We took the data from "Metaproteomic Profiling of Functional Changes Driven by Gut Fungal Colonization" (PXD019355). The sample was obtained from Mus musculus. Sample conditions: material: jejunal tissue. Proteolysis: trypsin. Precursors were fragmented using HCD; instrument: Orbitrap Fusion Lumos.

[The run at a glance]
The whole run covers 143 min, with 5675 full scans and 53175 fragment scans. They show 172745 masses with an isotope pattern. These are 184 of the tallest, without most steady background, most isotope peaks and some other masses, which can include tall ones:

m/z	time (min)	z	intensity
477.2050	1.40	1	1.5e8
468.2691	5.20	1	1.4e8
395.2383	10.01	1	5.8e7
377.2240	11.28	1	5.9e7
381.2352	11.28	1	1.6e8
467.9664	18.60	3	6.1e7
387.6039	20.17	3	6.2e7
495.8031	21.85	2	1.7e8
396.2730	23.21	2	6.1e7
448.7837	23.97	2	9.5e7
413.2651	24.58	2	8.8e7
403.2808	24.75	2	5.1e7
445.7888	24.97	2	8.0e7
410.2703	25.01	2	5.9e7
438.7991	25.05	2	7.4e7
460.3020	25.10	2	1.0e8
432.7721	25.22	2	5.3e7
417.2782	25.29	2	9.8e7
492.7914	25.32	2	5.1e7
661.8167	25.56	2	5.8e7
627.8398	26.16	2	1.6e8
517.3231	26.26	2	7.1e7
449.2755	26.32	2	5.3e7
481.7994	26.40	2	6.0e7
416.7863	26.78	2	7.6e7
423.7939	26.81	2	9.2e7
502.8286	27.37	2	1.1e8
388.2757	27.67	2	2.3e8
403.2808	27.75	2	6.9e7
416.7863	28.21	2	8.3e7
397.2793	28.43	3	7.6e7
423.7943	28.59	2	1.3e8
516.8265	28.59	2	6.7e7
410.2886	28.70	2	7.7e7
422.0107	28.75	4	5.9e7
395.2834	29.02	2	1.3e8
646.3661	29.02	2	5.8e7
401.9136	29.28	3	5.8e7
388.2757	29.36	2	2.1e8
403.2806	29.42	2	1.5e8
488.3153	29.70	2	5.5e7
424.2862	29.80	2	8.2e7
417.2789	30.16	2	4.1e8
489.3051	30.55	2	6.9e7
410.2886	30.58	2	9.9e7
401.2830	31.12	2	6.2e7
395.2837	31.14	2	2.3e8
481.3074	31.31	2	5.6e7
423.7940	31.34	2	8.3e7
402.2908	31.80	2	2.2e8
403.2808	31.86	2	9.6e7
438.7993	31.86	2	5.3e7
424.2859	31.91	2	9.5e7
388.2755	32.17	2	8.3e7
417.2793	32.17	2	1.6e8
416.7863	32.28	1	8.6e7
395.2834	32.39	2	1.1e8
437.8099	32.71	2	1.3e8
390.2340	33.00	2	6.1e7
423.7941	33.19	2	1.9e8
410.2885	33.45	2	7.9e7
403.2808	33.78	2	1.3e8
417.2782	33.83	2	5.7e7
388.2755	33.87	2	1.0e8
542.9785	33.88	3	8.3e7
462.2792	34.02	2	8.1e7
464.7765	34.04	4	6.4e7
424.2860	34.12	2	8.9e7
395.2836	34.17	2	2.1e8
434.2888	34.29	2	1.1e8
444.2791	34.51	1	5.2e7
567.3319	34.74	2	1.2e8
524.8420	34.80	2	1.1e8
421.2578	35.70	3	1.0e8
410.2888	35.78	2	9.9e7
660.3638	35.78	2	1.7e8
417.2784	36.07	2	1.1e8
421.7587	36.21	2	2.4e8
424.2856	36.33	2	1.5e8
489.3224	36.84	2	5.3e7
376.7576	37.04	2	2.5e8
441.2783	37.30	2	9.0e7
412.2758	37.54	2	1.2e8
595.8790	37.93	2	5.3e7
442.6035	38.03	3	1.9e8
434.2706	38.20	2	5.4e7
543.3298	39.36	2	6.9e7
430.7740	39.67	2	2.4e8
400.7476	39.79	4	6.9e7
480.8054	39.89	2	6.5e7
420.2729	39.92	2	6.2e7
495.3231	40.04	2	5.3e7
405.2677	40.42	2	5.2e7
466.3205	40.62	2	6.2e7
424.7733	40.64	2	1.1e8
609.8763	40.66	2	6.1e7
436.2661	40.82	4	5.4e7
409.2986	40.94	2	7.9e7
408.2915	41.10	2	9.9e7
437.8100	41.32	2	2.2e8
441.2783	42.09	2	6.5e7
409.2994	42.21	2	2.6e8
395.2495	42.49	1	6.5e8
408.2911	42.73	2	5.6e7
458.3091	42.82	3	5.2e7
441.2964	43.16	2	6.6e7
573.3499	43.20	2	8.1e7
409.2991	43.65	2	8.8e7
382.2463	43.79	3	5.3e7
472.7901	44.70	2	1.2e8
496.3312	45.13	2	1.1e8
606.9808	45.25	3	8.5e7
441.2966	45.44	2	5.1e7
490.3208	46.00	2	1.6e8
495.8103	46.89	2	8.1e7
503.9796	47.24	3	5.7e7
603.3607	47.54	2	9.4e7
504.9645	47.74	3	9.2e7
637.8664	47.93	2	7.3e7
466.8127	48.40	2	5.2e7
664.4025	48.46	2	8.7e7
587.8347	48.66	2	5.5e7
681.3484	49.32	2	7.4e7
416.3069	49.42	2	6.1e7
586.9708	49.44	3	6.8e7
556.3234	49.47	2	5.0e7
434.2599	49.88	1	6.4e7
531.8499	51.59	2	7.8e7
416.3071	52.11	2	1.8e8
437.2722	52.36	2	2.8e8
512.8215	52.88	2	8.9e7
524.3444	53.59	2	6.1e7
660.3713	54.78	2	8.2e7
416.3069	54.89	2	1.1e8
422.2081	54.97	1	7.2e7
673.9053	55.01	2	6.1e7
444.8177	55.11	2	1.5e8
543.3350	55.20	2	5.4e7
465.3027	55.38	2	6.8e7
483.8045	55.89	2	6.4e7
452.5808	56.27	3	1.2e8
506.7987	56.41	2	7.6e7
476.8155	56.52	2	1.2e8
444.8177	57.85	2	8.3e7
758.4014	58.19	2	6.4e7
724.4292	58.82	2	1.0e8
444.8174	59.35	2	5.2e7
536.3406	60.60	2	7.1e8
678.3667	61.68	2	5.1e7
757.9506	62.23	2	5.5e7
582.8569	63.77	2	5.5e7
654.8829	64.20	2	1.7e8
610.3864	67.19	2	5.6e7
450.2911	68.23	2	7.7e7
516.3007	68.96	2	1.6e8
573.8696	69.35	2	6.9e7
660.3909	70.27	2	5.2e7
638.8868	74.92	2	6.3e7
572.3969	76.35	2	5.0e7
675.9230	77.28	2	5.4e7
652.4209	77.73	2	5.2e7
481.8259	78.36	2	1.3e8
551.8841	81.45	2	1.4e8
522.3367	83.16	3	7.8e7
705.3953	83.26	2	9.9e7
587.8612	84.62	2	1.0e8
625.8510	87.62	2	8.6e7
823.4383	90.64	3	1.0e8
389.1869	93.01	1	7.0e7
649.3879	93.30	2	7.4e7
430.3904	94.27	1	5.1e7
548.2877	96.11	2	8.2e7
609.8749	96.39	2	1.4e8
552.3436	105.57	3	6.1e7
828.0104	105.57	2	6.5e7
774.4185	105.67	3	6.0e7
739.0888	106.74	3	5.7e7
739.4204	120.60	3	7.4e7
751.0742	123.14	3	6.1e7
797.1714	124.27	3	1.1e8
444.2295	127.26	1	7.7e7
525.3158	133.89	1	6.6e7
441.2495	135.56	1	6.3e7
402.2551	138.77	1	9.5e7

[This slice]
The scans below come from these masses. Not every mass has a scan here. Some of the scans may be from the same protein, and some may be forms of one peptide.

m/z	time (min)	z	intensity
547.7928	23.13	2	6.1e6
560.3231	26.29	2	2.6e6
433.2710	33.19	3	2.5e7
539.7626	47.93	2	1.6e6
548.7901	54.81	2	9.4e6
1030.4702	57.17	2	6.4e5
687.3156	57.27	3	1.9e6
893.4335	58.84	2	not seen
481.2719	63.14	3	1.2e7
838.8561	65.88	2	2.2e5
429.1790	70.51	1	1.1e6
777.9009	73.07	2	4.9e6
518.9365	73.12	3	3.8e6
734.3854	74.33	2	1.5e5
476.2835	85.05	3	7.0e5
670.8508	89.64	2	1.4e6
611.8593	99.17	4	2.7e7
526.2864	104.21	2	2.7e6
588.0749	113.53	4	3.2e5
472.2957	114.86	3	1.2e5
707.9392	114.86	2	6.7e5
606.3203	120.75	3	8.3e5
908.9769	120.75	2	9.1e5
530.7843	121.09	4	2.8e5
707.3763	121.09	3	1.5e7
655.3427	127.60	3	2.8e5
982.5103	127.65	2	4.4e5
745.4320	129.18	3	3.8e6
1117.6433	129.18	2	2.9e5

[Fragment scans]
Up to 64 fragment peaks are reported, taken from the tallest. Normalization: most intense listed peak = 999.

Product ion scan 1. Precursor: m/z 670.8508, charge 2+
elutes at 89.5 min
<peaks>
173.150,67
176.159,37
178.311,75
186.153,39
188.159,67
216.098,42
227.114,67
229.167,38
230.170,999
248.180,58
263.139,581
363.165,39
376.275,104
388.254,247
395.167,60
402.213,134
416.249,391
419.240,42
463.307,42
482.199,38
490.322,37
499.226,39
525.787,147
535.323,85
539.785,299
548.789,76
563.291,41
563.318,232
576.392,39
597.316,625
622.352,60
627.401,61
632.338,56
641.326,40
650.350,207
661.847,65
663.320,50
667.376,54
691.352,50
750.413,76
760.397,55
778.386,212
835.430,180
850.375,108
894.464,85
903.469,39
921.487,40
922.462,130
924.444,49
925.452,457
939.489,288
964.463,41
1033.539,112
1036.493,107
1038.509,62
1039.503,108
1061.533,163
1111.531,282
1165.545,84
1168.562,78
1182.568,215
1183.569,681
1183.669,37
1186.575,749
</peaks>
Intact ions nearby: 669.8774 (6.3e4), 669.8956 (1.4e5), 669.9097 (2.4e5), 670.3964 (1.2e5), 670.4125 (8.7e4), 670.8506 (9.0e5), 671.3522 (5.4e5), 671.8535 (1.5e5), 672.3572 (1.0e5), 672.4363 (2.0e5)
Peaks accounted for: 230.170 -> cleaved tag | 263.139 -> y2+ | 925.452 -> y8+ | 416.249 -> b1+ | 539.785 -> b7++ | 388.254 -> a1+ | 563.318 -> b2+ | 778.386 -> y7+ | 650.350 -> b3+ | 835.430 -> b5+ | 1061.533 -> b7-NH3+ | 402.213 -> y3-NH3+ | 922.462 -> b6+ | 894.464 -> a6+ | 535.323 -> a2+ | 661.847 -> parent-H2O++ | 622.352 -> a3+ | 632.338 -> b3-H2O+ | 760.397 -> b4-H2O+ | 691.352 -> y6+ | 419.240 -> y3+ | 563.291 -> y5+ | 363.165 -> internal FSQ
Potential peptides:
1. (+229.16)-WFSQGSRPF (almost certain)
From: Pancreatic alpha-amylase 2a5 (Amy2a5, P00688) (or a close relative)

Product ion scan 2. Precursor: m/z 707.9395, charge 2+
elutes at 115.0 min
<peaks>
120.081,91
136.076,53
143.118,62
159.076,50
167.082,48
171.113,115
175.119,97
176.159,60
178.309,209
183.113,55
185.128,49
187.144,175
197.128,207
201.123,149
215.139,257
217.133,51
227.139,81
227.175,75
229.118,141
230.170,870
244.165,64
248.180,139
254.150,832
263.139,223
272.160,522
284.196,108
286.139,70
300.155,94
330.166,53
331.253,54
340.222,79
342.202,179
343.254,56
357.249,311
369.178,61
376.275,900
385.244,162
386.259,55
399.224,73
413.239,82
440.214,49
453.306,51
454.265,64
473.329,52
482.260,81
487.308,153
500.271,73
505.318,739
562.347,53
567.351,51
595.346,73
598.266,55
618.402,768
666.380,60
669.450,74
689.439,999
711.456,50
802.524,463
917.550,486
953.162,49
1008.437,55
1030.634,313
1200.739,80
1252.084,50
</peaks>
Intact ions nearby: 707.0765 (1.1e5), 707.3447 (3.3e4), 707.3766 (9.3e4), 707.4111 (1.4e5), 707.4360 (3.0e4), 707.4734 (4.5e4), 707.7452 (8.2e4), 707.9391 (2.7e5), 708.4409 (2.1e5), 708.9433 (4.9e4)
Peaks accounted for: 689.439 -> y4+ | 376.275 -> y1+ | 230.170 -> cleaved tag | 254.150 -> b3-H2O+ | 618.402 -> y3+ | 505.318 -> y2+ | 272.160 -> b3+ | 917.550 -> y6+ | 802.524 -> y5+ | 1030.634 -> y7+ | 357.249 -> a4+ | 215.139 -> b2+ | 197.128 -> b2-H2O+ | 342.202 -> internal LLD | 187.144 -> a2+ | 385.244 -> b4+ | 487.308 -> y2-H2O+ | 201.123 -> internal LD-CO | 229.118 -> internal LD | 171.113 -> internal GL | 284.196 -> internal GLL | 300.155 -> internal DLA | 413.239 -> internal LDLA | 1200.739 -> y9+ | 227.175 -> internal LL | 595.346 -> b6-H2O+ | 399.224 -> internal GLLD | 244.165 -> a3+ | 143.118 -> internal GL-CO | 159.076 -> internal TG | 185.128 -> internal LA
Potential peptides:
1. LTGLLDLALEK(+229.16) (almost certain)
From: Pancreatic alpha-amylase 2a5 (Amy2a5, P00688)

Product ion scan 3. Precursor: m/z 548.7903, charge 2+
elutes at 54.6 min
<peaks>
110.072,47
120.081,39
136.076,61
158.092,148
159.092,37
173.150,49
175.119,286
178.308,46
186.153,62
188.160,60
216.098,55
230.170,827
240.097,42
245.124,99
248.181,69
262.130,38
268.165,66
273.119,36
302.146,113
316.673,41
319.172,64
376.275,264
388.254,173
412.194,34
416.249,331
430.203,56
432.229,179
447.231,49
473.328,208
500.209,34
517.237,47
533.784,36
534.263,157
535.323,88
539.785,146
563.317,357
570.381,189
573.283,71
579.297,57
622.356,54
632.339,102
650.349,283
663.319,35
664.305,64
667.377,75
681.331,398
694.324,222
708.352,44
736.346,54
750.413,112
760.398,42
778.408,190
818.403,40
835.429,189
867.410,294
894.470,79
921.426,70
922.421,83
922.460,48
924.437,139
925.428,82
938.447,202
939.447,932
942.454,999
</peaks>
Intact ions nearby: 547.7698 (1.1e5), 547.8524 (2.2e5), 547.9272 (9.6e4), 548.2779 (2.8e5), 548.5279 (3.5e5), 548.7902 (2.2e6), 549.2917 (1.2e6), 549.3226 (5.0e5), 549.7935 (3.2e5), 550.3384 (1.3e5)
Compared with scan 1, the neutral mass is about 244.12 Da lighter. Shared peaks include scan 1's b1+, b2+, b3+, b5+ and b6+. Shifted by that mass: that scan's y3+ to 175.119 (y1+ here), y5+ to 319.172 (y3+ here), y6+ to 447.231 (y4+ here), y7+ to 534.263 (y5+ here), y8+ to 681.331 (y6+ here).
Peaks accounted for: 230.170 -> cleaved tag | 681.331 -> y6+ | 563.317 -> b2+ | 416.249 -> b1+ | 175.119 -> y1+ | 650.349 -> b3+ | 778.408 -> b4+ | 835.429 -> b5+ | 388.254 -> a1+ | 534.263 -> y5+ | 158.092 -> y1-NH3+ | 539.785 -> parent-H2O++ | 302.146 -> y3-NH3+ | 750.413 -> a4+ | 632.339 -> b3-H2O+ | 245.124 -> y2-NH3+ | 535.323 -> a2+ | 894.470 -> a6+ | 319.172 -> y3+ | 664.305 -> y6-NH3+ | 430.203 -> y4-NH3+ | 622.356 -> a3+ | 447.231 -> y4+ | 922.460 -> b6+ | 517.237 -> y5-NH3+ | 760.398 -> b4-H2O+ | 818.403 -> b5-NH3+ | 120.081 -> Imm-F | 159.092 -> Imm-W | 273.119 -> internal SQG | 663.319 -> y6-H2O+
Potential peptides:
1. (+229.16)-WFSQGSR (almost certain)
From: Pancreatic alpha-amylase 2a5 (Amy2a5, P00688) (or a close relative)

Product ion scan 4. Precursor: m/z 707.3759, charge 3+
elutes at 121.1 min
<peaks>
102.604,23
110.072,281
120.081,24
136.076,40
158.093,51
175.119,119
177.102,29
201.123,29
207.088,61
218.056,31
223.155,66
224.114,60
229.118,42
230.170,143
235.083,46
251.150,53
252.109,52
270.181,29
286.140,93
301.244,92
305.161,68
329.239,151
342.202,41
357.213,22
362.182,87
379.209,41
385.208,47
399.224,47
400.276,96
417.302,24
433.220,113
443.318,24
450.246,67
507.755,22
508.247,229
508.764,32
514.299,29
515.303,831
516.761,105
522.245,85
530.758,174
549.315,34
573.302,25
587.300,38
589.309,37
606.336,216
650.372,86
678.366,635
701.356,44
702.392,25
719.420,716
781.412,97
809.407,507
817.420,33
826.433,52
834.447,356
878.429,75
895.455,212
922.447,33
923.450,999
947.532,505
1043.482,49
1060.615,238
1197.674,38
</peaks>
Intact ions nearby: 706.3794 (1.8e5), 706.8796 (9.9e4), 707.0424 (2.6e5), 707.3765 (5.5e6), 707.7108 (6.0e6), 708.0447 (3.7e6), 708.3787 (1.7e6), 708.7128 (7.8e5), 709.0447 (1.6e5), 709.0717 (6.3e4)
Peaks accounted for: 923.450 -> b6+ | 515.303 -> b3+ | 719.420 -> y7+ | 678.366 -> b4+ | 809.407 -> b5+ | 947.532 -> y9+ | 834.447 -> y8+ | 110.072 -> Imm-H | 1060.615 -> y10+ | 606.336 -> y6+ | 895.455 -> a6+ | 530.758 -> b7++ | 329.239 -> b1+ | 230.170 -> cleaved tag | 175.119 -> y1+ | 433.220 -> y4-NH3+ | 781.412 -> a5+ | 400.276 -> b2+ | 286.140 -> internal DIG | 301.244 -> a1+ | 362.182 -> y3-NH3+ | 650.372 -> a4+ | 522.245 -> b7-NH3++ | 305.161 -> y2-NH3+ | 450.246 -> y4+ | 223.155 -> internal HL-CO | 224.114 -> internal NH-CO | 251.150 -> internal HL | 252.109 -> internal NH | 158.093 -> y1-NH3+ | 1043.482 -> b7-NH3+ | 385.208 -> internal DIGV | 399.224 -> internal IDIG | 701.356 -> b10++ | 229.118 -> internal ID | 379.209 -> y3+ | 342.202 -> internal LID | 136.076 -> Imm-Y | 587.300 -> b8++ | 1197.674 -> y11+ | 589.309 -> y6-NH3+ | 549.315 -> y5+ | 817.420 -> y8-NH3+ | 201.123 -> internal ID-CO | 270.181 -> internal IGV | 702.392 -> y7-NH3+ | 120.081 -> Imm-F
Potential peptides:
1. (+229.16)-VADYMNHLIDIGVAGFR (almost certain)
From: Pancreatic alpha-amylase 2a5 (Amy2a5, P00688) (or a close relative)

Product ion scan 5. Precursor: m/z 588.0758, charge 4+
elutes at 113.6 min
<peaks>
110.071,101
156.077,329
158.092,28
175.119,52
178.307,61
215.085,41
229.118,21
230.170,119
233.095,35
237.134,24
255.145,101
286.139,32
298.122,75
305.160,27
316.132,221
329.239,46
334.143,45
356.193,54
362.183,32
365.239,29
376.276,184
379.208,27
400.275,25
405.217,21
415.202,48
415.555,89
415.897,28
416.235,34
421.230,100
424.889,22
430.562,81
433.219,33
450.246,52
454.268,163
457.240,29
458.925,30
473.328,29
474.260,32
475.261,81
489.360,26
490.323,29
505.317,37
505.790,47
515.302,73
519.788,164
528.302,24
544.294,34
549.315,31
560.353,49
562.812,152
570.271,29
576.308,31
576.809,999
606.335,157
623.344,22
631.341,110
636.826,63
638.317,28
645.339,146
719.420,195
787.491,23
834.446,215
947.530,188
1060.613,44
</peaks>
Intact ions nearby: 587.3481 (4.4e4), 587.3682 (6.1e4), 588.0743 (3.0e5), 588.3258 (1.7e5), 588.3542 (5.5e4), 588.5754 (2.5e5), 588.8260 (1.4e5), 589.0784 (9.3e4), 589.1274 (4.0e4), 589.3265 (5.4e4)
Compared with scan 4, the neutral mass is about 229.17 Da heavier. Recurring here: that scan's y3+, y4+, y5+, y6+, y7+, y8+, y9+ and y10+.
Peaks accounted for: 834.446 -> y8+ | 719.420 -> y7+ | 947.530 -> y9+ | 606.335 -> y6+ | 562.812 -> y18++++ | 230.170 -> cleaved tag | 110.071 -> Imm-H | 450.246 -> y4+ | 175.119 -> y1+ | 1060.613 -> y10+ | 433.219 -> y4-NH3+ | 362.183 -> y3-NH3+ | 286.139 -> internal VAD | 549.315 -> y5+ | 158.092 -> y1-NH3+ | 305.160 -> y2-NH3+ | 379.208 -> y3+ | 229.118 -> internal ID
Potential peptides:
1. TK(+229.16)VADYMNHLIDIGVAGFR (highly likely)
From: Pancreatic alpha-amylase 2a5 (Amy2a5, P00688) (or a close relative)

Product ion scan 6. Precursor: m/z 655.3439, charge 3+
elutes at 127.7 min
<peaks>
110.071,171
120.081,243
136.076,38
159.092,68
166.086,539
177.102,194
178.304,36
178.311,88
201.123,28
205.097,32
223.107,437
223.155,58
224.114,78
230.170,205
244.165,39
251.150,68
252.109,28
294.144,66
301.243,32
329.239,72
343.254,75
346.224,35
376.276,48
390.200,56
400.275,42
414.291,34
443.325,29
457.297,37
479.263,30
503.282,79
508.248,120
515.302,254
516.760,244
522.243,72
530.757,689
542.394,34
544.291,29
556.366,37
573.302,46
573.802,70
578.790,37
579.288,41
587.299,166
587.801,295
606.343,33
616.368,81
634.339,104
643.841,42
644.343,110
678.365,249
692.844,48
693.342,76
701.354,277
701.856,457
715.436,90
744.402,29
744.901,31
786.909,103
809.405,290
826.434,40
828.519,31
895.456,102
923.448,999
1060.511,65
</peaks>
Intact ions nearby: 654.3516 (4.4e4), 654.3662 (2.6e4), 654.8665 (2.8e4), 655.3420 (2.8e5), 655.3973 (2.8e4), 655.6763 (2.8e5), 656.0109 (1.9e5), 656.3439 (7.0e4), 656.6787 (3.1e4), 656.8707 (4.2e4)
Against scan 4, this peptide measures about 156.10 Da lighter. Shared peaks include that scan's b2+, b3+, b4+, b5+, b6+, b7++, b8++ and b10++. Shifted by that mass: scan 4's y3+ to 223.107 (y2+ here), y4+ to 294.144 (y3+ here).
Peaks accounted for: 923.448 -> b6+ | 530.757 -> b7++ | 166.086 -> y1+ | 701.856 -> b10++ iso1 | 223.107 -> y2+ | 809.405 -> b5+ | 701.354 -> b10++ | 515.302 -> b3+ | 678.365 -> b4+ | 120.081 -> Imm-F | 230.170 -> cleaved tag | 110.071 -> Imm-H | 587.299 -> b8++ | 895.456 -> a6+ | 224.114 -> internal NH-CO | 693.342 -> b10-NH3++ iso1 | 522.243 -> b7-NH3++ | 329.239 -> b1+ | 251.150 -> internal HL | 294.144 -> y3+ | 1060.511 -> b7+ | 223.155 -> internal HL-CO | 692.844 -> b10-NH3++ | 643.841 -> b9++ | 400.275 -> b2+ | 579.288 -> b8-NH3++ iso1 | 136.076 -> Imm-Y | 578.790 -> b8-NH3++ | 301.243 -> a1+ | 205.097 -> y2-H2O+ | 479.263 -> internal HLID | 252.109 -> internal NH
Potential peptides:
1. (+229.16)-VADYMNHLIDIGVAGF (almost certain)
From: Pancreatic alpha-amylase 2a5 (Amy2a5, P00688) (or a close relative)

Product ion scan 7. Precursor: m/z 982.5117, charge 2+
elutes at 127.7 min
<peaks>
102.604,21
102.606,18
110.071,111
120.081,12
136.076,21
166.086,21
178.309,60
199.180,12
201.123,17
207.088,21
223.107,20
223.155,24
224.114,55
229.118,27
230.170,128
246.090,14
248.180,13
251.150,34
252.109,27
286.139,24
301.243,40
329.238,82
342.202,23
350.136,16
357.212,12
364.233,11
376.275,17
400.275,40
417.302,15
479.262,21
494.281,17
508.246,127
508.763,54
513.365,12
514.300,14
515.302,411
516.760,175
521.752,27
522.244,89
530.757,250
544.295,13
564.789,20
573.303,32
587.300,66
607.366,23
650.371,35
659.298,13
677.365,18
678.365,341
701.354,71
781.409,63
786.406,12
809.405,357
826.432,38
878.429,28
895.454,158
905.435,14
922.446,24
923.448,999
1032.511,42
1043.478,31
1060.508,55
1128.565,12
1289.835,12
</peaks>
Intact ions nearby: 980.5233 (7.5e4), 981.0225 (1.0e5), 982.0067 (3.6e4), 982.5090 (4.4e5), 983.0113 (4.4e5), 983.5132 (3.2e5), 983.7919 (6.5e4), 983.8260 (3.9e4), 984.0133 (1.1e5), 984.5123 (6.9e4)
Same neutral mass as scan 6, at another charge and at about the same time. Shared peaks include that scan's b4+, b5+, b6+, b7+, b8++, b10++, y1+ and y2+.
Peaks accounted for: 923.448 -> b6+ | 515.302 -> b3+ | 809.405 -> b5+ | 678.365 -> b4+ | 895.454 -> a6+ | 230.170 -> cleaved tag | 110.071 -> Imm-H | 329.238 -> b1+ | 701.354 -> b10++ | 587.300 -> b8++ | 781.409 -> a5+ | 1060.508 -> b7+ | 224.114 -> internal NH-CO | 1032.511 -> a7+ | 301.243 -> a1+ | 400.275 -> b2+ | 650.371 -> a4+ | 251.150 -> internal HL | 1043.478 -> b7-NH3+ | 252.109 -> internal NH | 229.118 -> internal ID | 286.139 -> internal DIG | 223.155 -> internal HL-CO | 342.202 -> internal LID | 479.262 -> internal HLID | 166.086 -> y1+ | 136.076 -> Imm-Y | 223.107 -> y2+ | 201.123 -> internal ID-CO | 350.136 -> internal ADY | 246.090 -> internal MN | 905.435 -> b6-H2O+ | 120.081 -> Imm-F | 786.406 -> b12++ | 364.233 -> internal HLI
Potential peptides:
1. (+229.16)-VADYMNHLIDIGVAGF (almost certain)
From: Pancreatic alpha-amylase 2a5 (Amy2a5, P00688) (or a close relative)

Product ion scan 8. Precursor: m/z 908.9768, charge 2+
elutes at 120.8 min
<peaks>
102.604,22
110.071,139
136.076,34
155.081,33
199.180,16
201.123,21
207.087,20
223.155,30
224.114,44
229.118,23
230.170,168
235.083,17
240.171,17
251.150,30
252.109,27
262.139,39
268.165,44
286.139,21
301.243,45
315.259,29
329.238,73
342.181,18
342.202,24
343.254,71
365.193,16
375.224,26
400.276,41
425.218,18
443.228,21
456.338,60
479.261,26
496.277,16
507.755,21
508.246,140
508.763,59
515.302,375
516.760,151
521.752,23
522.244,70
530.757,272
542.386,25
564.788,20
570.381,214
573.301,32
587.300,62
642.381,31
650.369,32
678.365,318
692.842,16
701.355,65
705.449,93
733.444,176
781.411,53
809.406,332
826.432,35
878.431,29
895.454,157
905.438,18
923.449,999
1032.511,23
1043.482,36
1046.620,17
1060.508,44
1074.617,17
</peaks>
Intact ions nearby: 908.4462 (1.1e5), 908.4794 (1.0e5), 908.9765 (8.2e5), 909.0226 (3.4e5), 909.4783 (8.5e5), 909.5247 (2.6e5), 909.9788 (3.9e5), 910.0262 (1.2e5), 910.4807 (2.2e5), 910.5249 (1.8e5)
Relative to scan 7, this peptide measures about 147.07 Da lighter. Shared peaks include that scan's b2+, b3+, b4+, b5+, b6+, b7+, b8++ and b10++.
Peaks accounted for: 923.449 -> b6+ | 515.302 -> b3+ | 809.406 -> b5+ | 678.365 -> b4+ | 530.757 -> b7++ | 230.170 -> cleaved tag | 895.454 -> a6+ | 110.071 -> Imm-H | 329.238 -> b1+ | 522.244 -> b7-NH3++ | 701.355 -> b10++ | 587.300 -> b8++ | 781.411 -> a5+ | 301.243 -> a1+ | 1060.508 -> b7+ | 224.114 -> internal NH-CO | 400.276 -> b2+ | 1043.482 -> b7-NH3+ | 136.076 -> Imm-Y | 650.369 -> a4+ | 223.155 -> internal HL-CO | 251.150 -> internal HL | 252.109 -> internal NH | 479.261 -> internal HLID | 342.202 -> internal LID | 229.118 -> internal ID | 521.752 -> b7-H2O++ | 1032.511 -> a7+ | 286.139 -> internal DIG | 201.123 -> internal ID-CO | 905.438 -> b6-H2O+ | 692.842 -> b10-NH3++ | 365.193 -> internal NHL
Potential peptides:
1. (+229.16)-VADYMNHLIDIGVAG (almost certain)
From: Pancreatic alpha-amylase 2a5 (Amy2a5, P00688) (or a close relative)

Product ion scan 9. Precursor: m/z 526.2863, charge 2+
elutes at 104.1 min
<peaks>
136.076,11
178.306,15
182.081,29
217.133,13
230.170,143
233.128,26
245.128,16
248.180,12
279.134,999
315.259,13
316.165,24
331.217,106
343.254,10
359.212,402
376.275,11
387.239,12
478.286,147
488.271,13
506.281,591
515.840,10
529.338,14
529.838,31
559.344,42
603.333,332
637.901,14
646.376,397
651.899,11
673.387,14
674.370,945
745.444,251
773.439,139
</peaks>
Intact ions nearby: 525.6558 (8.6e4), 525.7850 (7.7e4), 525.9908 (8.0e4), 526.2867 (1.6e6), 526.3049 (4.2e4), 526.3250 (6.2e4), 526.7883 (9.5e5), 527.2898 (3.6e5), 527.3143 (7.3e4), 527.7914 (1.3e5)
Peaks accounted for: 279.134 -> y2+ | 674.370 -> b4+ | 506.281 -> b2+ | 359.212 -> b1+ | 646.376 -> a4+ | 603.333 -> b3+ | 745.444 -> a5+ | 478.286 -> a2+ | 230.170 -> cleaved tag | 773.439 -> b5+ | 331.217 -> a1+ | 182.081 -> y1+ | 316.165 -> internal FPA | 245.128 -> internal FP | 488.271 -> b2-H2O+ | 217.133 -> internal FP-CO | 136.076 -> Imm-Y
Potential peptides:
1. (+229.16)-EFPAVPY (almost certain)
From: Pancreatic alpha-amylase 2a5 (Amy2a5, P00688)

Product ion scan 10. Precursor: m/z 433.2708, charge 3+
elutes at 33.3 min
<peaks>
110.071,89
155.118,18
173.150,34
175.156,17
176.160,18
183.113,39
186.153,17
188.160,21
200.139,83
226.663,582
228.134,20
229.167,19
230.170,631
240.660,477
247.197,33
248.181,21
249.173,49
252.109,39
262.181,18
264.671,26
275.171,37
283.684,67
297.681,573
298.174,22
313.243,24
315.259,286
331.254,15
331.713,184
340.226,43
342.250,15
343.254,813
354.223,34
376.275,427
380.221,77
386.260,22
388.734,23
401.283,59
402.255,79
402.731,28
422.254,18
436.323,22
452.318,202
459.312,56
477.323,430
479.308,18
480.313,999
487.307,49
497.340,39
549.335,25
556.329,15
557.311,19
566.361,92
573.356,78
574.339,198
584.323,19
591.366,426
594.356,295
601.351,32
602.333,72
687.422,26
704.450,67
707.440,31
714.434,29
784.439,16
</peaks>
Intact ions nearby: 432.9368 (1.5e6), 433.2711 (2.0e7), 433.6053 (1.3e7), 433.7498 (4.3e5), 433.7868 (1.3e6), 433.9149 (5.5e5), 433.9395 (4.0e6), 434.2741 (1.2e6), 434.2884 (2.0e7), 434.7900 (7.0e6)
Peaks accounted for: 480.313 -> b2+ | 343.254 -> b1+ | 230.170 -> cleaved tag | 297.681 -> b3++ | 240.660 -> b2++ | 477.323 -> y2+ | 376.275 -> y1+ | 591.366 -> y3+ | 594.356 -> b3+ | 315.259 -> a1+ | 452.318 -> a2+ | 574.339 -> y3-NH3+ | 566.361 -> a3+ | 110.071 -> Imm-H | 200.139 -> internal NL-CO | 573.356 -> y3-H2O+ | 704.450 -> y4+ | 459.312 -> y2-H2O+ | 252.109 -> internal HN | 354.223 -> b4++ | 707.440 -> b4+ | 402.731 -> b5-NH3++ | 687.422 -> y4-NH3+ | 228.134 -> internal NL
Potential peptides:
1. (+229.16)-LHNLNTK(+229.16) (almost certain)
From: Pancreatic alpha-amylase 2a5 (Amy2a5, P00688) (or a close relative)

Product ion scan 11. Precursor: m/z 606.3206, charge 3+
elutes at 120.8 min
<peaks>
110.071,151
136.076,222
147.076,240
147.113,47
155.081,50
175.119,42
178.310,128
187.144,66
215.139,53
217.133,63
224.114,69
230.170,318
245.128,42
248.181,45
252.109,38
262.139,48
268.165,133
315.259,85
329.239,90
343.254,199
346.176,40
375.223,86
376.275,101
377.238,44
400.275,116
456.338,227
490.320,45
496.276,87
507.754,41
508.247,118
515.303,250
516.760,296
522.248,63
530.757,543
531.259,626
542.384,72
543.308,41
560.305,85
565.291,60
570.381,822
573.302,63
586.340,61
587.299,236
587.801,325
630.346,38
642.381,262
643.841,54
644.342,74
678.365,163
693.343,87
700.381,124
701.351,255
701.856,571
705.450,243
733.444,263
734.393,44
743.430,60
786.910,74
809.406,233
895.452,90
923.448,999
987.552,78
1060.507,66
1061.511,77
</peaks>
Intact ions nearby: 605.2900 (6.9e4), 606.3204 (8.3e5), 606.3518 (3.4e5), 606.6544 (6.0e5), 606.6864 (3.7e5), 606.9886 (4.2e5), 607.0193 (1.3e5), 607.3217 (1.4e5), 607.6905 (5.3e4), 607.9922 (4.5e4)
The same neutral mass as scan 8, in a different charge state and at about the same time. Shared peaks include that scan's b3+, b4+, b5+, b6+, b7+, b7++, b8++ and b10++.
Peaks accounted for: 923.448 -> b6+ | 531.259 -> b7++ iso1 | 530.757 -> b7++ | 587.801 -> b8++ iso1 | 230.170 -> cleaved tag | 701.351 -> b10++ | 515.303 -> b3+ | 147.076 -> y2+ | 587.299 -> b8++ | 809.406 -> b5+ | 136.076 -> Imm-Y | 678.365 -> b4+ | 110.071 -> Imm-H | 400.275 -> b2+ | 895.452 -> a6+ | 329.239 -> b1+ | 1061.511 -> b7+ iso1 | 644.342 -> b9++ iso1 | 1060.507 -> b7+ | 522.248 -> b7-NH3++ | 643.841 -> b9++
Potential peptides:
1. (+229.16)-VADYMNHLIDIGVAG (almost certain)
From: Pancreatic alpha-amylase 2a5 (Amy2a5, P00688) (or a close relative)

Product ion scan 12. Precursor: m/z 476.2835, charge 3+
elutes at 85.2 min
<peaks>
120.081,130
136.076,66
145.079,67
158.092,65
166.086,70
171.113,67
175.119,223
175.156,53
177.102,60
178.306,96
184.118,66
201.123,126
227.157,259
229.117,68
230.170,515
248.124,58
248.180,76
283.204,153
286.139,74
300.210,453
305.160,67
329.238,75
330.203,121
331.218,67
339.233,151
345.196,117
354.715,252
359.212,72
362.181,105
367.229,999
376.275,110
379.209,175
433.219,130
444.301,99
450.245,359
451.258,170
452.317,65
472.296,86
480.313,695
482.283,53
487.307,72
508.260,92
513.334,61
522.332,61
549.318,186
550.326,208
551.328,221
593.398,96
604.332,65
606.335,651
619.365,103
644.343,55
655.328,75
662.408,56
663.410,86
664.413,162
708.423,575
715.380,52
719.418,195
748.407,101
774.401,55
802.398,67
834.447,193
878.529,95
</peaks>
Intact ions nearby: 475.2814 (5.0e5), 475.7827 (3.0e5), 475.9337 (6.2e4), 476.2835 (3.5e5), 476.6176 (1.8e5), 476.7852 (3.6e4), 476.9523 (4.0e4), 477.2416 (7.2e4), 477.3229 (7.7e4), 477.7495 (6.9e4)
Relative to scan 4, this peptide measures about 693.28 Da lighter. Shared peaks include scan 4's y1+, y3+, y4+, y5+, y6+, y7+ and y8+. Shifted by that mass, divided by the ion's charge: that scan's b7++ to 184.118 (b1++ here), b10++ to 354.715 (b4++ here).
Peaks accounted for: 367.229 -> b1+ | 480.313 -> b2+ | 606.335 -> y6+ | 708.423 -> b4+ | 230.170 -> cleaved tag | 450.245 -> y4+ | 354.715 -> b4++ | 175.119 -> y1+ | 719.418 -> y7+ | 834.447 -> y8+ | 549.318 -> y5+ | 379.209 -> y3+ | 339.233 -> a1+ | 433.219 -> y4-NH3+ | 120.081 -> Imm-F | 201.123 -> internal ID-CO | 362.181 -> y3-NH3+ | 593.398 -> b3+ | 878.529 -> b6+ | 286.139 -> internal DIG | 229.117 -> internal ID | 305.160 -> y2-NH3+ | 171.113 -> internal IG | 184.118 -> b1++ | 158.092 -> y1-NH3+ | 452.317 -> a2+
Potential peptides:
1. (+229.16)-HLIDIGVAGFR (almost certain)
From: Pancreatic alpha-amylase 2a5 (Amy2a5, P00688) (or a close relative)

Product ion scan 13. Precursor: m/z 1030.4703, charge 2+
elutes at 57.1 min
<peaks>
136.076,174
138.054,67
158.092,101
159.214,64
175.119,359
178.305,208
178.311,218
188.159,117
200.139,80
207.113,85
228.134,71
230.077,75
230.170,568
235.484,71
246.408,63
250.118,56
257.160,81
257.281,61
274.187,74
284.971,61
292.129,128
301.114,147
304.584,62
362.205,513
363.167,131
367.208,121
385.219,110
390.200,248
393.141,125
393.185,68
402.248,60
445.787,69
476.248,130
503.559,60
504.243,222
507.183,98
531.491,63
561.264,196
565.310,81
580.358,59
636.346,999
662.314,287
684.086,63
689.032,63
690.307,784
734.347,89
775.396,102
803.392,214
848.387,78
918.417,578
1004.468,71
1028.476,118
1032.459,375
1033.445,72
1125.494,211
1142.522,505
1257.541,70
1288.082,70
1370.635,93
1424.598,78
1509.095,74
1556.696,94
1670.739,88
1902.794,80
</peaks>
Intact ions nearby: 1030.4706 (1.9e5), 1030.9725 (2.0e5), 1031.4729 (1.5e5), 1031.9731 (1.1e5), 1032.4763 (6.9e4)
Peaks accounted for: 636.346 -> y5+ | 690.307 -> b4+ | 918.417 -> b6+ | 230.170 -> cleaved tag | 362.205 -> a1+ | 1142.522 -> y9+ | 1032.459 -> b7+ | 175.119 -> y1+ | 662.314 -> a4+ | 390.200 -> b1+ | 504.243 -> b2+ | 803.392 -> b5+ | 1125.494 -> y9-NH3+ | 561.264 -> b3+ | 136.076 -> Imm-Y | 301.114 -> internal NGE | 363.167 -> internal AYQ | 476.248 -> a2+ | 292.129 -> internal YQ | 393.141 -> internal DNY | 1028.476 -> y8+ | 385.219 -> y3-NH3+ | 775.396 -> a5+ | 158.092 -> y1-NH3+ | 507.183 -> internal DNYN | 1556.696 -> y13+ | 1370.635 -> y11+ | 734.347 -> y6-NH3+ | 1670.739 -> y14+ | 257.160 -> y2-NH3+ | 565.310 -> y4+ | 200.139 -> internal QV-CO | 1424.598 -> b10+ | 848.387 -> y7-NH3+ | 230.077 -> internal DN | 274.187 -> y2+ | 1004.468 -> a7+ | 228.134 -> internal QV | 1257.541 -> y10+ | 402.248 -> y3+
Potential peptides:
1. (+229.16)-C(+57.02)NGEIDNYNDAYQVR (almost certain)
From: Pancreatic alpha-amylase 2a5 (Amy2a5, P00688)

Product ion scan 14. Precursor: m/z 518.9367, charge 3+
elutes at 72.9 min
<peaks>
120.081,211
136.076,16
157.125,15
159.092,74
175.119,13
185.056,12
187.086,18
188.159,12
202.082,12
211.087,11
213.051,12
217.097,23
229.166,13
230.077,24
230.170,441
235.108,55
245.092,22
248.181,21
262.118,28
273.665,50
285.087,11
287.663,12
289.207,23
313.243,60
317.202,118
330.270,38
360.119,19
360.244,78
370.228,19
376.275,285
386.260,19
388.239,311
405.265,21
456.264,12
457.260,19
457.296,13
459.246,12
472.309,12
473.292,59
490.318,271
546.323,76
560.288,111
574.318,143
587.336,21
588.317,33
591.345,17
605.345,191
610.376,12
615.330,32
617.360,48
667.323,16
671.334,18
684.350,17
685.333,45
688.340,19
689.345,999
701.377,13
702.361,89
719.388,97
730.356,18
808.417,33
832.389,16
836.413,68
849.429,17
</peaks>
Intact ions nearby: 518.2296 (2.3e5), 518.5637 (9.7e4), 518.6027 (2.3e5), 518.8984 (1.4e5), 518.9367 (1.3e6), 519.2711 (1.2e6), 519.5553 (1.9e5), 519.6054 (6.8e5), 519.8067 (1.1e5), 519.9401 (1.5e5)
Peaks accounted for: 689.345 -> b4+ | 230.170 -> cleaved tag | 388.239 -> b2+ | 376.275 -> y1+ | 490.318 -> y2+ | 120.081 -> Imm-F | 605.345 -> y3+ | 574.318 -> b3+ | 317.202 -> b1+ | 719.388 -> y4+ | 702.361 -> y4-NH3+ | 360.244 -> a2+ | 546.323 -> a3+ | 159.092 -> Imm-W | 836.413 -> b5+ | 473.292 -> y2-NH3+ | 808.417 -> a5+ | 588.317 -> y3-NH3+ | 262.118 -> internal FN | 230.077 -> internal ND | 289.207 -> a1+ | 587.336 -> y3-H2O+ | 370.228 -> b2-H2O+ | 671.334 -> b4-H2O+ | 849.429 -> y5-NH3+ | 701.377 -> y4-H2O+ | 202.082 -> internal ND-CO | 472.309 -> y2-H2O+
Potential peptides:
1. (+229.16)-SAWDFNDNK(+229.16) (almost certain)
From: Pancreatic alpha-amylase 2a5 (Amy2a5, P00688)

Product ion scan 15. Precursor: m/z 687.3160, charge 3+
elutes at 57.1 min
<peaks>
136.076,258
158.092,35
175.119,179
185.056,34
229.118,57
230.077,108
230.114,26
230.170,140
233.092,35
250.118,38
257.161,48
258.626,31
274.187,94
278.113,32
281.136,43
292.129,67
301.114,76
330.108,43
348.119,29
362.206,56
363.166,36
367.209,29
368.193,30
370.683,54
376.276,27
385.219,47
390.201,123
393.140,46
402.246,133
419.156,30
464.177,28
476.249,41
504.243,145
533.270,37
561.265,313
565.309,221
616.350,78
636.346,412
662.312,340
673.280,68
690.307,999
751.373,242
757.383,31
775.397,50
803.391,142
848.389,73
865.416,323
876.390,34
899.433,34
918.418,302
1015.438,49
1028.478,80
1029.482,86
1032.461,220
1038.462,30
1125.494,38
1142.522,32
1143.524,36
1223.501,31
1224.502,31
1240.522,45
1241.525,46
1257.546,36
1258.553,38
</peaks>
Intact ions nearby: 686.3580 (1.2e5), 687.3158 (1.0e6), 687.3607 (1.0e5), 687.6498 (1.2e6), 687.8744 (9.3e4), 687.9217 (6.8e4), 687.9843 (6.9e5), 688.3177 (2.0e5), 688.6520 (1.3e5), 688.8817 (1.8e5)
The same neutral mass as scan 13, at another charge and at about the same time. Recurring here: that scan's y1+, y2+, y3+, y4+, y5+, y8+, y9+ and y10+.
Peaks accounted for: 690.307 -> b4+ | 636.346 -> y5+ | 662.312 -> a4+ | 865.416 -> y7+ | 561.265 -> b3+ | 918.418 -> b6+ | 136.076 -> Imm-Y | 751.373 -> y6+ | 565.309 -> y4+ | 1032.461 -> b7+ | 175.119 -> y1+ | 504.243 -> b2+ | 803.391 -> b5+ | 230.170 -> cleaved tag | 402.246 -> y3+ | 390.201 -> b1+ | 230.077 -> internal DN | 274.187 -> y2+ | 1029.482 -> y8+ iso1 | 1028.478 -> y8+ | 301.114 -> internal NGE | 848.389 -> y7-NH3+ | 673.280 -> b4-NH3+ | 292.129 -> internal YQ | 229.118 -> internal ID | 362.206 -> a1+ | 775.397 -> a5+ | 1015.438 -> b7-NH3+ | 257.161 -> y2-NH3+ | 385.219 -> y3-NH3+ | 393.140 -> internal DNY | 1241.525 -> y10-NH3+ iso1 | 1240.522 -> y10-NH3+ | 476.249 -> a2+ | 250.118 -> internal NY-CO | 1258.553 -> y10+ iso1 | 1125.494 -> y9-NH3+ | 533.270 -> a3+ | 363.166 -> internal AYQ | 1143.524 -> y9+ iso1 | 1257.546 -> y10+ | 158.092 -> y1-NH3+ | 1142.522 -> y9+ | 278.113 -> internal NY | 464.177 -> internal YNDA
Potential peptides:
1. (+229.16)-C(+57.02)NGEIDNYNDAYQVR (almost certain)
From: Pancreatic alpha-amylase 2a5 (Amy2a5, P00688)

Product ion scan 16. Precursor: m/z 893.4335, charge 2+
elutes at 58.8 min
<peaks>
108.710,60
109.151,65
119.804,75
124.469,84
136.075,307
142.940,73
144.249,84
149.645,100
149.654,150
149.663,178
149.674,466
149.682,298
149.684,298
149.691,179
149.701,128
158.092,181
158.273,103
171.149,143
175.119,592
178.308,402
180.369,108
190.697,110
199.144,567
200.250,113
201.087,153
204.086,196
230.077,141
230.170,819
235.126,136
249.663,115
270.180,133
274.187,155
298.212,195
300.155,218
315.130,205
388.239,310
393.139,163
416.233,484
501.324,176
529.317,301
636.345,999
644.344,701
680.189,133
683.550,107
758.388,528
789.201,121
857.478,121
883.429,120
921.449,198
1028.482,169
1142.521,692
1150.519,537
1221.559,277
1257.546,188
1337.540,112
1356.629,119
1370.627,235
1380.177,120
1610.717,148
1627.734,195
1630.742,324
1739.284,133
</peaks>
Compared with scan 13, this peptide measures about 274.07 Da lighter. Shared peaks include that scan's y1+, y2+, y5+, y8+, y9+, y10+ and y11+. Shifted by that mass: that scan's b4+ to 416.233 (b2+ here), b5+ to 529.317 (b3+ here), b6+ to 644.344 (b4+ here), b7+ to 758.388 (b5+ here), b10+ to 1150.519 (b8+ here).
Peaks accounted for: 636.345 -> y5+ | 230.170 -> cleaved tag | 644.344 -> b4+ | 1142.521 -> y9+ | 175.119 -> y1+ | 1150.519 -> b8+ | 758.388 -> b5+ | 416.233 -> b2+ | 388.239 -> a2+ | 136.075 -> Imm-Y | 529.317 -> b3+ | 1221.559 -> b9+ | 1370.627 -> y11+ | 921.449 -> b6+ | 1257.546 -> y10+ | 158.092 -> y1-NH3+ | 501.324 -> a3+ | 1028.482 -> y8+ | 393.139 -> internal DNY | 274.187 -> y2+ | 230.077 -> internal DN
Potential peptides:
1. (+229.16)-GEIDNYNDAYQVR (almost certain)
From: Pancreatic alpha-amylase 2a5 (Amy2a5, P00688)

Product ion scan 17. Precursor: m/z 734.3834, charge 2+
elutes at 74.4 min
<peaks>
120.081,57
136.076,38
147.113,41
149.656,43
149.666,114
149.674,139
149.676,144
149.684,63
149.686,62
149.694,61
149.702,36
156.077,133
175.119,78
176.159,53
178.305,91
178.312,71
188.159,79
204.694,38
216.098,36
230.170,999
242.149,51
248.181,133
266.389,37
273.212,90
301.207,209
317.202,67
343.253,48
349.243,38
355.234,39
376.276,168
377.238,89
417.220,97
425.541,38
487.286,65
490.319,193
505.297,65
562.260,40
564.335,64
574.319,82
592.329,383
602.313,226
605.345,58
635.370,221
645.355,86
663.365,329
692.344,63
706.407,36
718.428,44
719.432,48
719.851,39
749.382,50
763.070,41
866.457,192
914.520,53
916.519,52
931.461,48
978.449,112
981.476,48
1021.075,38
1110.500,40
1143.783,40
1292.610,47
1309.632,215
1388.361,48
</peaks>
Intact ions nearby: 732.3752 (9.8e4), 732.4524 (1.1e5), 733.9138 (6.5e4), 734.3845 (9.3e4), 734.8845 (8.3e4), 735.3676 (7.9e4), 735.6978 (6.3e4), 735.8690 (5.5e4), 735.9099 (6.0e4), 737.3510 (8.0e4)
Against scan 14, the neutral mass is about 87.04 Da lighter. Shared peaks include that scan's y1+, y2+ and y3+. Shifted by that mass: that scan's b2+ to 301.207 (b1+ here), b3+ to 487.286 (b2+ here), b4+ to 602.313 (b3+ here), b5+ to 749.382 (b4+ here).
Peaks accounted for: 230.170 -> cleaved tag | 602.313 -> b3+ | 301.207 -> b1+ | 490.319 -> y2+ | 866.457 -> y5+ | 376.276 -> y1+ | 978.449 -> b6+ | 273.212 -> a1+ | 574.319 -> a3+ | 487.286 -> b2+ | 605.345 -> y3+ | 120.081 -> Imm-F | 749.382 -> b4+ | 981.476 -> y6+
Potential peptides:
1. (+229.16)-AWDFNDNK(+229.16) (almost certain)
From: Pancreatic alpha-amylase 2a5 (Amy2a5, P00688)

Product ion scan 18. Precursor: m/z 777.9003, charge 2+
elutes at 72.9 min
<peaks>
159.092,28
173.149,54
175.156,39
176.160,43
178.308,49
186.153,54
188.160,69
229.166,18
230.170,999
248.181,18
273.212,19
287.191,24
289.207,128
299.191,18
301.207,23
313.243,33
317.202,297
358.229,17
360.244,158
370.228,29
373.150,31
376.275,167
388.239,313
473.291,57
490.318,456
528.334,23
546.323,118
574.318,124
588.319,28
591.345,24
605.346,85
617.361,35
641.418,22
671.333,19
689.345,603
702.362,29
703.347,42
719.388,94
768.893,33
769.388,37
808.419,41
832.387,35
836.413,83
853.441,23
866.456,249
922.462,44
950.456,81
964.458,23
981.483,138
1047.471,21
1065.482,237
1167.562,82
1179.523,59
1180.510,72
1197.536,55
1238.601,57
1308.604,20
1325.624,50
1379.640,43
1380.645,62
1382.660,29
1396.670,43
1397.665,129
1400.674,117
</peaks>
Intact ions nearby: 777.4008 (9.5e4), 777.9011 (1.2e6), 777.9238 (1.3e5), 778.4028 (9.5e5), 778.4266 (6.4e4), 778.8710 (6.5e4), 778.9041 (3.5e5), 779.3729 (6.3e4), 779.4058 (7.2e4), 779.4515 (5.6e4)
The same neutral mass as scan 14, in a different charge state and at about the same time. The peaks in common include that scan's b2+, b3+, b4+, b5+, y1+, y2+, y3+ and y4+.
Peaks accounted for: 230.170 -> cleaved tag | 689.345 -> b4+ | 490.318 -> y2+ | 388.239 -> b2+ | 317.202 -> b1+ | 866.456 -> y5+ | 1065.482 -> b7+ | 376.275 -> y1+ | 360.244 -> a2+ | 981.483 -> y6+ | 289.207 -> a1+ | 574.318 -> b3+ | 546.323 -> a3+ | 719.388 -> y4+ | 605.346 -> y3+ | 836.413 -> b5+ | 1167.562 -> y7+ | 950.456 -> b6+ | 1179.523 -> b8+ | 473.291 -> y2-NH3+ | 1238.601 -> y8+ | 922.462 -> a6+ | 808.419 -> a5+ | 769.388 -> parent-NH3++ | 768.893 -> parent-H2O++ | 373.150 -> internal AWD | 702.362 -> y4-NH3+ | 370.228 -> b2-H2O+ | 588.319 -> y3-NH3+ | 159.092 -> Imm-W | 964.458 -> y6-NH3+ | 1047.471 -> b7-H2O+ | 671.333 -> b4-H2O+
Potential peptides:
1. (+229.16)-SAWDFNDNK(+229.16) (almost certain)
From: Pancreatic alpha-amylase 2a5 (Amy2a5, P00688)

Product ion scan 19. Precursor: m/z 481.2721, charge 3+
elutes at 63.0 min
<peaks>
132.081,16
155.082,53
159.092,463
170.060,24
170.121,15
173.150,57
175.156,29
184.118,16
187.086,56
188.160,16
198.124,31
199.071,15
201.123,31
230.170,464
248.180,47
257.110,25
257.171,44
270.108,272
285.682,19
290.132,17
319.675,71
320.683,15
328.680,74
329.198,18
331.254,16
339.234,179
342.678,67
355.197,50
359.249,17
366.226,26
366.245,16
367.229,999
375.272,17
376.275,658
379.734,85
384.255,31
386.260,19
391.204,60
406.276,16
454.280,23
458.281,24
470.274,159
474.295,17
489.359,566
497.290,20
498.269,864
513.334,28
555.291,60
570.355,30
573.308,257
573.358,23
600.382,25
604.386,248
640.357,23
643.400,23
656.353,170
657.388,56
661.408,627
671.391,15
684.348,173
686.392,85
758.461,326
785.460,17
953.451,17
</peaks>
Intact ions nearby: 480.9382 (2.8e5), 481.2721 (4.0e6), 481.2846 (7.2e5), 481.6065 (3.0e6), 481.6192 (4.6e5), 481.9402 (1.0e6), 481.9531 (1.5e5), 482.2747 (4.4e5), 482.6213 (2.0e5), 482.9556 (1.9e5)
Peaks accounted for: 367.229 -> b1+ | 498.269 -> b2+ | 376.275 -> y1+ | 661.408 -> y4+ | 489.359 -> y2+ | 230.170 -> cleaved tag | 159.092 -> Imm-W | 758.461 -> y5+ | 270.108 -> internal PGD | 604.386 -> y3+ | 339.234 -> a1+ | 684.348 -> b3+ | 656.353 -> a3+ | 470.274 -> a2+ | 379.734 -> y5++ | 342.678 -> b3++ | 391.204 -> b4++ | 155.082 -> internal PG | 643.400 -> y4-H2O+ | 953.451 -> b6+ | 359.249 -> y1-NH3+ | 184.118 -> b1++
Potential peptides:
1. (+229.16)-HMWPGDIK(+229.16) (almost certain)
From: Pancreatic alpha-amylase 2a5 (Amy2a5, P00688) (or a close relative)
Probably co-isolated: (+229.16)-IDDIVSGHK(+229.16)/3 at m/z 481.29, with 458.281 -> b2+ | 513.334 -> y2+ | 570.355 -> y3+ | 573.308 -> b3+ | 657.388 -> y4+ | 686.392 -> b4+ | 785.460 -> b5+

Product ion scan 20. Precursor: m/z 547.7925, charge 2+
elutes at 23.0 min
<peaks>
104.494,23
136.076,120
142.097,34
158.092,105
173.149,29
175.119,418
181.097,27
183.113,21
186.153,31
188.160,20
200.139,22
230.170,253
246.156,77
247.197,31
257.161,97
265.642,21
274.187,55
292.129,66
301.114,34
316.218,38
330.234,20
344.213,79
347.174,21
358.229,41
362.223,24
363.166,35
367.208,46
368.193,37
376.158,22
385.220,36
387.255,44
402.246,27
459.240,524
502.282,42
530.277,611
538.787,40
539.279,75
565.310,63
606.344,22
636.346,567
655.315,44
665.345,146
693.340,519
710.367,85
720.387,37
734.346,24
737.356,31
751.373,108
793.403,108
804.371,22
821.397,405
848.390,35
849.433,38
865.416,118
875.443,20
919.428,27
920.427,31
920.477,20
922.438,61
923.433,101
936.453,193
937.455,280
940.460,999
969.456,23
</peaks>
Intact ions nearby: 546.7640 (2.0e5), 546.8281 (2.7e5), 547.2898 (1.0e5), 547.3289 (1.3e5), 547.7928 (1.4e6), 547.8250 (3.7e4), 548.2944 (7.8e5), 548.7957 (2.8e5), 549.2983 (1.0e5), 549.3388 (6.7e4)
Against scan 16, this peptide measures about 691.28 Da lighter. The peaks in common include that scan's y1+, y2+ and y5+. Moved by the same mass: scan 16's b8+ to 459.240 (b2+ here), b9+ to 530.277 (b3+ here).
Peaks accounted for: 530.277 -> b3+ | 636.346 -> y5+ | 459.240 -> b2+ | 693.340 -> b4+ | 175.119 -> y1+ | 821.397 -> b5+ | 230.170 -> cleaved tag | 665.345 -> a4+ | 136.076 -> Imm-Y | 793.403 -> a5+ | 751.373 -> y6+ | 158.092 -> y1-NH3+ | 257.161 -> y2-NH3+ | 344.213 -> b1+ | 539.279 -> parent-NH3++ | 292.129 -> internal YQ | 565.310 -> y4+ | 274.187 -> y2+ | 502.282 -> a3+ | 538.787 -> parent-H2O++ | 316.218 -> a1+ | 385.220 -> y3-NH3+ | 363.166 -> internal AYQ | 402.246 -> y3+ | 734.346 -> y6-NH3+ | 804.371 -> b5-NH3+
Potential peptides:
1. (+229.16)-NDAYQVR (almost certain)
From: Pancreatic alpha-amylase 2a5 (Amy2a5, P00688)

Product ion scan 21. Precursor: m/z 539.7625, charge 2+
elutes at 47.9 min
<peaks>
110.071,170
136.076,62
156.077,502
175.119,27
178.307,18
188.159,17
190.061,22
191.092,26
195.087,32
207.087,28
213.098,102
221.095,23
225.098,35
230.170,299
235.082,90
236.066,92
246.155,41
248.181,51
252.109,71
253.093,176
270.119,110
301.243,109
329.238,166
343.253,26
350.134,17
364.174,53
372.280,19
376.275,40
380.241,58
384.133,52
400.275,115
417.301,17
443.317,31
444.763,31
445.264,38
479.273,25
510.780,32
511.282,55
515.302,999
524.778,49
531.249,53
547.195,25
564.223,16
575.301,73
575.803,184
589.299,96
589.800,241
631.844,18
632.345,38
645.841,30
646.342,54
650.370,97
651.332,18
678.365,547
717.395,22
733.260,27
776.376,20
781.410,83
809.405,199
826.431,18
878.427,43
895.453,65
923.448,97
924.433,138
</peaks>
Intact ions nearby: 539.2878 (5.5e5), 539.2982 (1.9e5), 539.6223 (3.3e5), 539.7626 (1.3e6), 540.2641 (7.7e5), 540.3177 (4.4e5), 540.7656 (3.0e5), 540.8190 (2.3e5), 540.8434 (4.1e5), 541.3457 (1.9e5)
Compared with scan 8, this peptide measures about 738.43 Da lighter. The peaks in common include scan 8's b1+, b2+, b3+, b4+, b5+ and b6+.
Peaks accounted for: 515.302 -> b3+ | 678.365 -> b4+ | 156.077 -> y1+ | 230.170 -> cleaved tag | 809.405 -> b5+ | 253.093 -> y2-NH3+ | 110.071 -> Imm-H | 329.238 -> b1+ | 400.275 -> b2+ | 270.119 -> y2+ | 301.243 -> a1+ | 650.370 -> a4+ | 923.448 -> b6+ | 781.410 -> a5+ | 252.109 -> y2-H2O+ | 895.453 -> a6+ | 136.076 -> Imm-Y | 531.249 -> parent-NH3++ | 384.133 -> y3-NH3+ | 733.260 -> y6-NH3+ | 547.195 -> y4-NH3+ | 372.280 -> a2+ | 350.134 -> internal ADY | 564.223 -> y4+
Potential peptides:
1. (+229.16)-VADYMNH (almost certain)
From: Pancreatic alpha-amylase 2a5 (Amy2a5, P00688) (or a close relative)

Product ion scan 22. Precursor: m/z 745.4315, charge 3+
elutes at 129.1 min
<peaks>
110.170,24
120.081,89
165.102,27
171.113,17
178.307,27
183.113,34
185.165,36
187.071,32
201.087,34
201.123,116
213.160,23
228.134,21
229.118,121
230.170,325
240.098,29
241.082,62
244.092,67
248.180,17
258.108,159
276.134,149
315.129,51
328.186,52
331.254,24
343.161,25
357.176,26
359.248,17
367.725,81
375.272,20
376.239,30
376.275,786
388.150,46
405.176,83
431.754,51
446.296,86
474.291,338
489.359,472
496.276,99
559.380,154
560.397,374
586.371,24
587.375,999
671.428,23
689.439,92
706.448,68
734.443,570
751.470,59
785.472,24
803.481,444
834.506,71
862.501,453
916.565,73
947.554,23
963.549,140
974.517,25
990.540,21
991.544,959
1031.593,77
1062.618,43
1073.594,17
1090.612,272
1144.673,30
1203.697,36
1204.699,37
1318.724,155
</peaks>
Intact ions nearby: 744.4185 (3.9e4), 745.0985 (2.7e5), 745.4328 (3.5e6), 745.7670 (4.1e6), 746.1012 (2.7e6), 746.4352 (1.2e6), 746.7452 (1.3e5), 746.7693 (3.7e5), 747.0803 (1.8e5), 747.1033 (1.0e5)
Peaks accounted for: 587.375 -> b3+ | 991.544 -> b6+ | 376.275 -> y1+ | 734.443 -> b4+ | 489.359 -> y2+ | 862.501 -> b5+ | 803.481 -> y6+ | 560.397 -> y3+ | 474.291 -> b2+ | 230.170 -> cleaved tag | 1090.612 -> b7+ | 258.108 -> internal QE | 1318.724 -> b9+ | 559.380 -> a3+ | 276.134 -> internal FQ | 963.549 -> a6+ | 229.118 -> internal EV | 201.123 -> internal EV-CO | 689.439 -> y4+ | 120.081 -> Imm-F | 446.296 -> a2+ | 405.176 -> internal FQE | 1031.593 -> y8+ | 916.565 -> y7+ | 834.506 -> a5+ | 706.448 -> a4+ | 244.092 -> internal GGE | 328.186 -> internal VID | 315.129 -> internal GGEA | 1062.618 -> a7+ | 1204.699 -> b8+ iso1 | 185.165 -> internal VI-CO | 1203.697 -> b8+ | 201.087 -> internal EA | 187.071 -> internal GE | 1144.673 -> y9+ | 240.098 -> internal QE-H2O | 357.176 -> internal QEV | 974.517 -> b6-NH3+ | 343.161 -> internal DLGG | 785.472 -> y6-H2O+ | 213.160 -> internal VI | 671.428 -> y4-H2O+ | 228.134 -> internal LGG | 1073.594 -> b7-NH3+ | 359.248 -> y1-NH3+ | 171.113 -> internal LG
Potential peptides:
1. (+229.16)-PFIFQEVIDLGGEAIK(+229.16) (almost certain)
From: Pancreatic alpha-amylase 2a5 (Amy2a5, P00688)

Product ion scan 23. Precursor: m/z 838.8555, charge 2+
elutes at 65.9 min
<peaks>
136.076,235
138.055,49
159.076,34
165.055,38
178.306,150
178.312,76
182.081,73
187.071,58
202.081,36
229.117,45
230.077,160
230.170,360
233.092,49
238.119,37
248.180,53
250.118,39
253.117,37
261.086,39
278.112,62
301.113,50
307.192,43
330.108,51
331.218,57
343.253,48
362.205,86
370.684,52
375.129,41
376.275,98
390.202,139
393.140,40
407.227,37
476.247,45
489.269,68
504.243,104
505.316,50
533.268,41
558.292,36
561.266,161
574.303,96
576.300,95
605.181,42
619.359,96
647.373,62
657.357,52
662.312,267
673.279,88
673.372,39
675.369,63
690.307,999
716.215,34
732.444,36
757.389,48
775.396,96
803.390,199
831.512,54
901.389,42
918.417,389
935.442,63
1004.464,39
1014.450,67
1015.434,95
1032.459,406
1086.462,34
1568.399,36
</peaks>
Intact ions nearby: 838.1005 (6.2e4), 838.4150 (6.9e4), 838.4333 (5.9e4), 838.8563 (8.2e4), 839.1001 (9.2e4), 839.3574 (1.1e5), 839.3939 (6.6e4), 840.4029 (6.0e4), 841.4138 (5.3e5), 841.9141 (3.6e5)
Against scan 13, the neutral mass is about 383.23 Da lighter. Shared peaks include that scan's b1+, b2+, b3+, b4+, b5+, b6+ and b7+. Shifted by that mass: scan 13's y4+ to 182.081 (y1+ here), y5+ to 253.117 (y2+ here).
Peaks accounted for: 690.307 -> b4+ | 1032.459 -> b7+ | 918.417 -> b6+ | 230.170 -> cleaved tag | 662.312 -> a4+ | 136.076 -> Imm-Y | 803.390 -> b5+ | 561.266 -> b3+ | 230.077 -> internal DN | 390.202 -> b1+ | 504.243 -> b2+ | 775.396 -> a5+ | 1015.434 -> b7-NH3+ | 673.279 -> b4-NH3+ | 362.205 -> a1+ | 182.081 -> y1+ | 1014.450 -> b7-H2O+ | 278.112 -> internal NY | 187.071 -> internal GE | 301.113 -> internal NGE | 476.247 -> a2+ | 229.117 -> internal ID | 901.389 -> b6-NH3+ | 533.268 -> a3+ | 393.140 -> internal DNY | 1004.464 -> a7+ | 250.118 -> internal NY-CO | 253.117 -> y2+ | 202.081 -> internal DN-CO | 159.076 -> internal GE-CO
Potential peptides:
1. (+229.16)-C(+57.02)NGEIDNYNDAY (almost certain)
From: Pancreatic alpha-amylase 2a5 (Amy2a5, P00688)

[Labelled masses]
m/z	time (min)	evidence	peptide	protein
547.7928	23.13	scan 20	(+229.16)-NDAYQVR	Amy2a5
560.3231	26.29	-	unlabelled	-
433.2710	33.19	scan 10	(+229.16)-LHNLNTK(+229.16)	Amy2a5 (or a close relative)
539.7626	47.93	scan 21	(+229.16)-VADYMNH	Amy2a5 (or a close relative)
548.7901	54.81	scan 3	(+229.16)-WFSQGSR	Amy2a5 (or a close relative)
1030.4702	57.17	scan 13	(+229.16)-C(+57.02)NGEIDNYNDAYQVR	Amy2a5
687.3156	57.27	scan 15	(+229.16)-C(+57.02)NGEIDNYNDAYQVR	Amy2a5
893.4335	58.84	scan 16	(+229.16)-GEIDNYNDAYQVR	Amy2a5
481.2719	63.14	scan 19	(+229.16)-HMWPGDIK(+229.16)	Amy2a5 (or a close relative)
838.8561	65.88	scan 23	(+229.16)-C(+57.02)NGEIDNYNDAY	Amy2a5
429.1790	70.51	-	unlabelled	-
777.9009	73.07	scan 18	(+229.16)-SAWDFNDNK(+229.16)	Amy2a5
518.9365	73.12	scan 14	(+229.16)-SAWDFNDNK(+229.16)	Amy2a5
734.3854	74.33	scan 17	(+229.16)-AWDFNDNK(+229.16)	Amy2a5
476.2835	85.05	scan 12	(+229.16)-HLIDIGVAGFR	Amy2a5 (or a close relative)
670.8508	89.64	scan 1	(+229.16)-WFSQGSRPF	Amy2a5 (or a close relative)
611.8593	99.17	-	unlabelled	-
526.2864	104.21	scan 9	(+229.16)-EFPAVPY	Amy2a5
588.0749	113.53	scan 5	TK(+229.16)VADYMNHLIDIGVAGFR	Amy2a5 (or a close relative)
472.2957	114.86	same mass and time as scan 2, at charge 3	LTGLLDLALEK(+229.16)	Amy2a5
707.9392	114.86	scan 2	LTGLLDLALEK(+229.16)	Amy2a5
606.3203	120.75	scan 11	(+229.16)-VADYMNHLIDIGVAG	Amy2a5 (or a close relative)
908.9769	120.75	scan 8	(+229.16)-VADYMNHLIDIGVAG	Amy2a5 (or a close relative)
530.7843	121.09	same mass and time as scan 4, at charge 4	(+229.16)-VADYMNHLIDIGVAGFR	Amy2a5 (or a close relative)
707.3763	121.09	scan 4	(+229.16)-VADYMNHLIDIGVAGFR	Amy2a5 (or a close relative)
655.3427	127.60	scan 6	(+229.16)-VADYMNHLIDIGVAGF	Amy2a5 (or a close relative)
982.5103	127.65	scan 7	(+229.16)-VADYMNHLIDIGVAGF	Amy2a5 (or a close relative)
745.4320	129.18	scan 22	(+229.16)-PFIFQEVIDLGGEAIK(+229.16)	Amy2a5
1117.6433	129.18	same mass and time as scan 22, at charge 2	(+229.16)-PFIFQEVIDLGGEAIK(+229.16)	Amy2a5

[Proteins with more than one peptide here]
- Scans 1, 2, 3, 4, 5, 6, 7, 8, 9, 10, 11, 12, 13, 14, 15, 16, 17, 18, 19, 20, 21, 22 and 23: 19 peptides of Pancreatic alpha-amylase 2a5 (Amy2a5, P00688). These scans cover residues 140-170, 174-184, 189-207, 213-220 and 226-255 of its 508 residues. 10 of the peptides could also come from a close relative.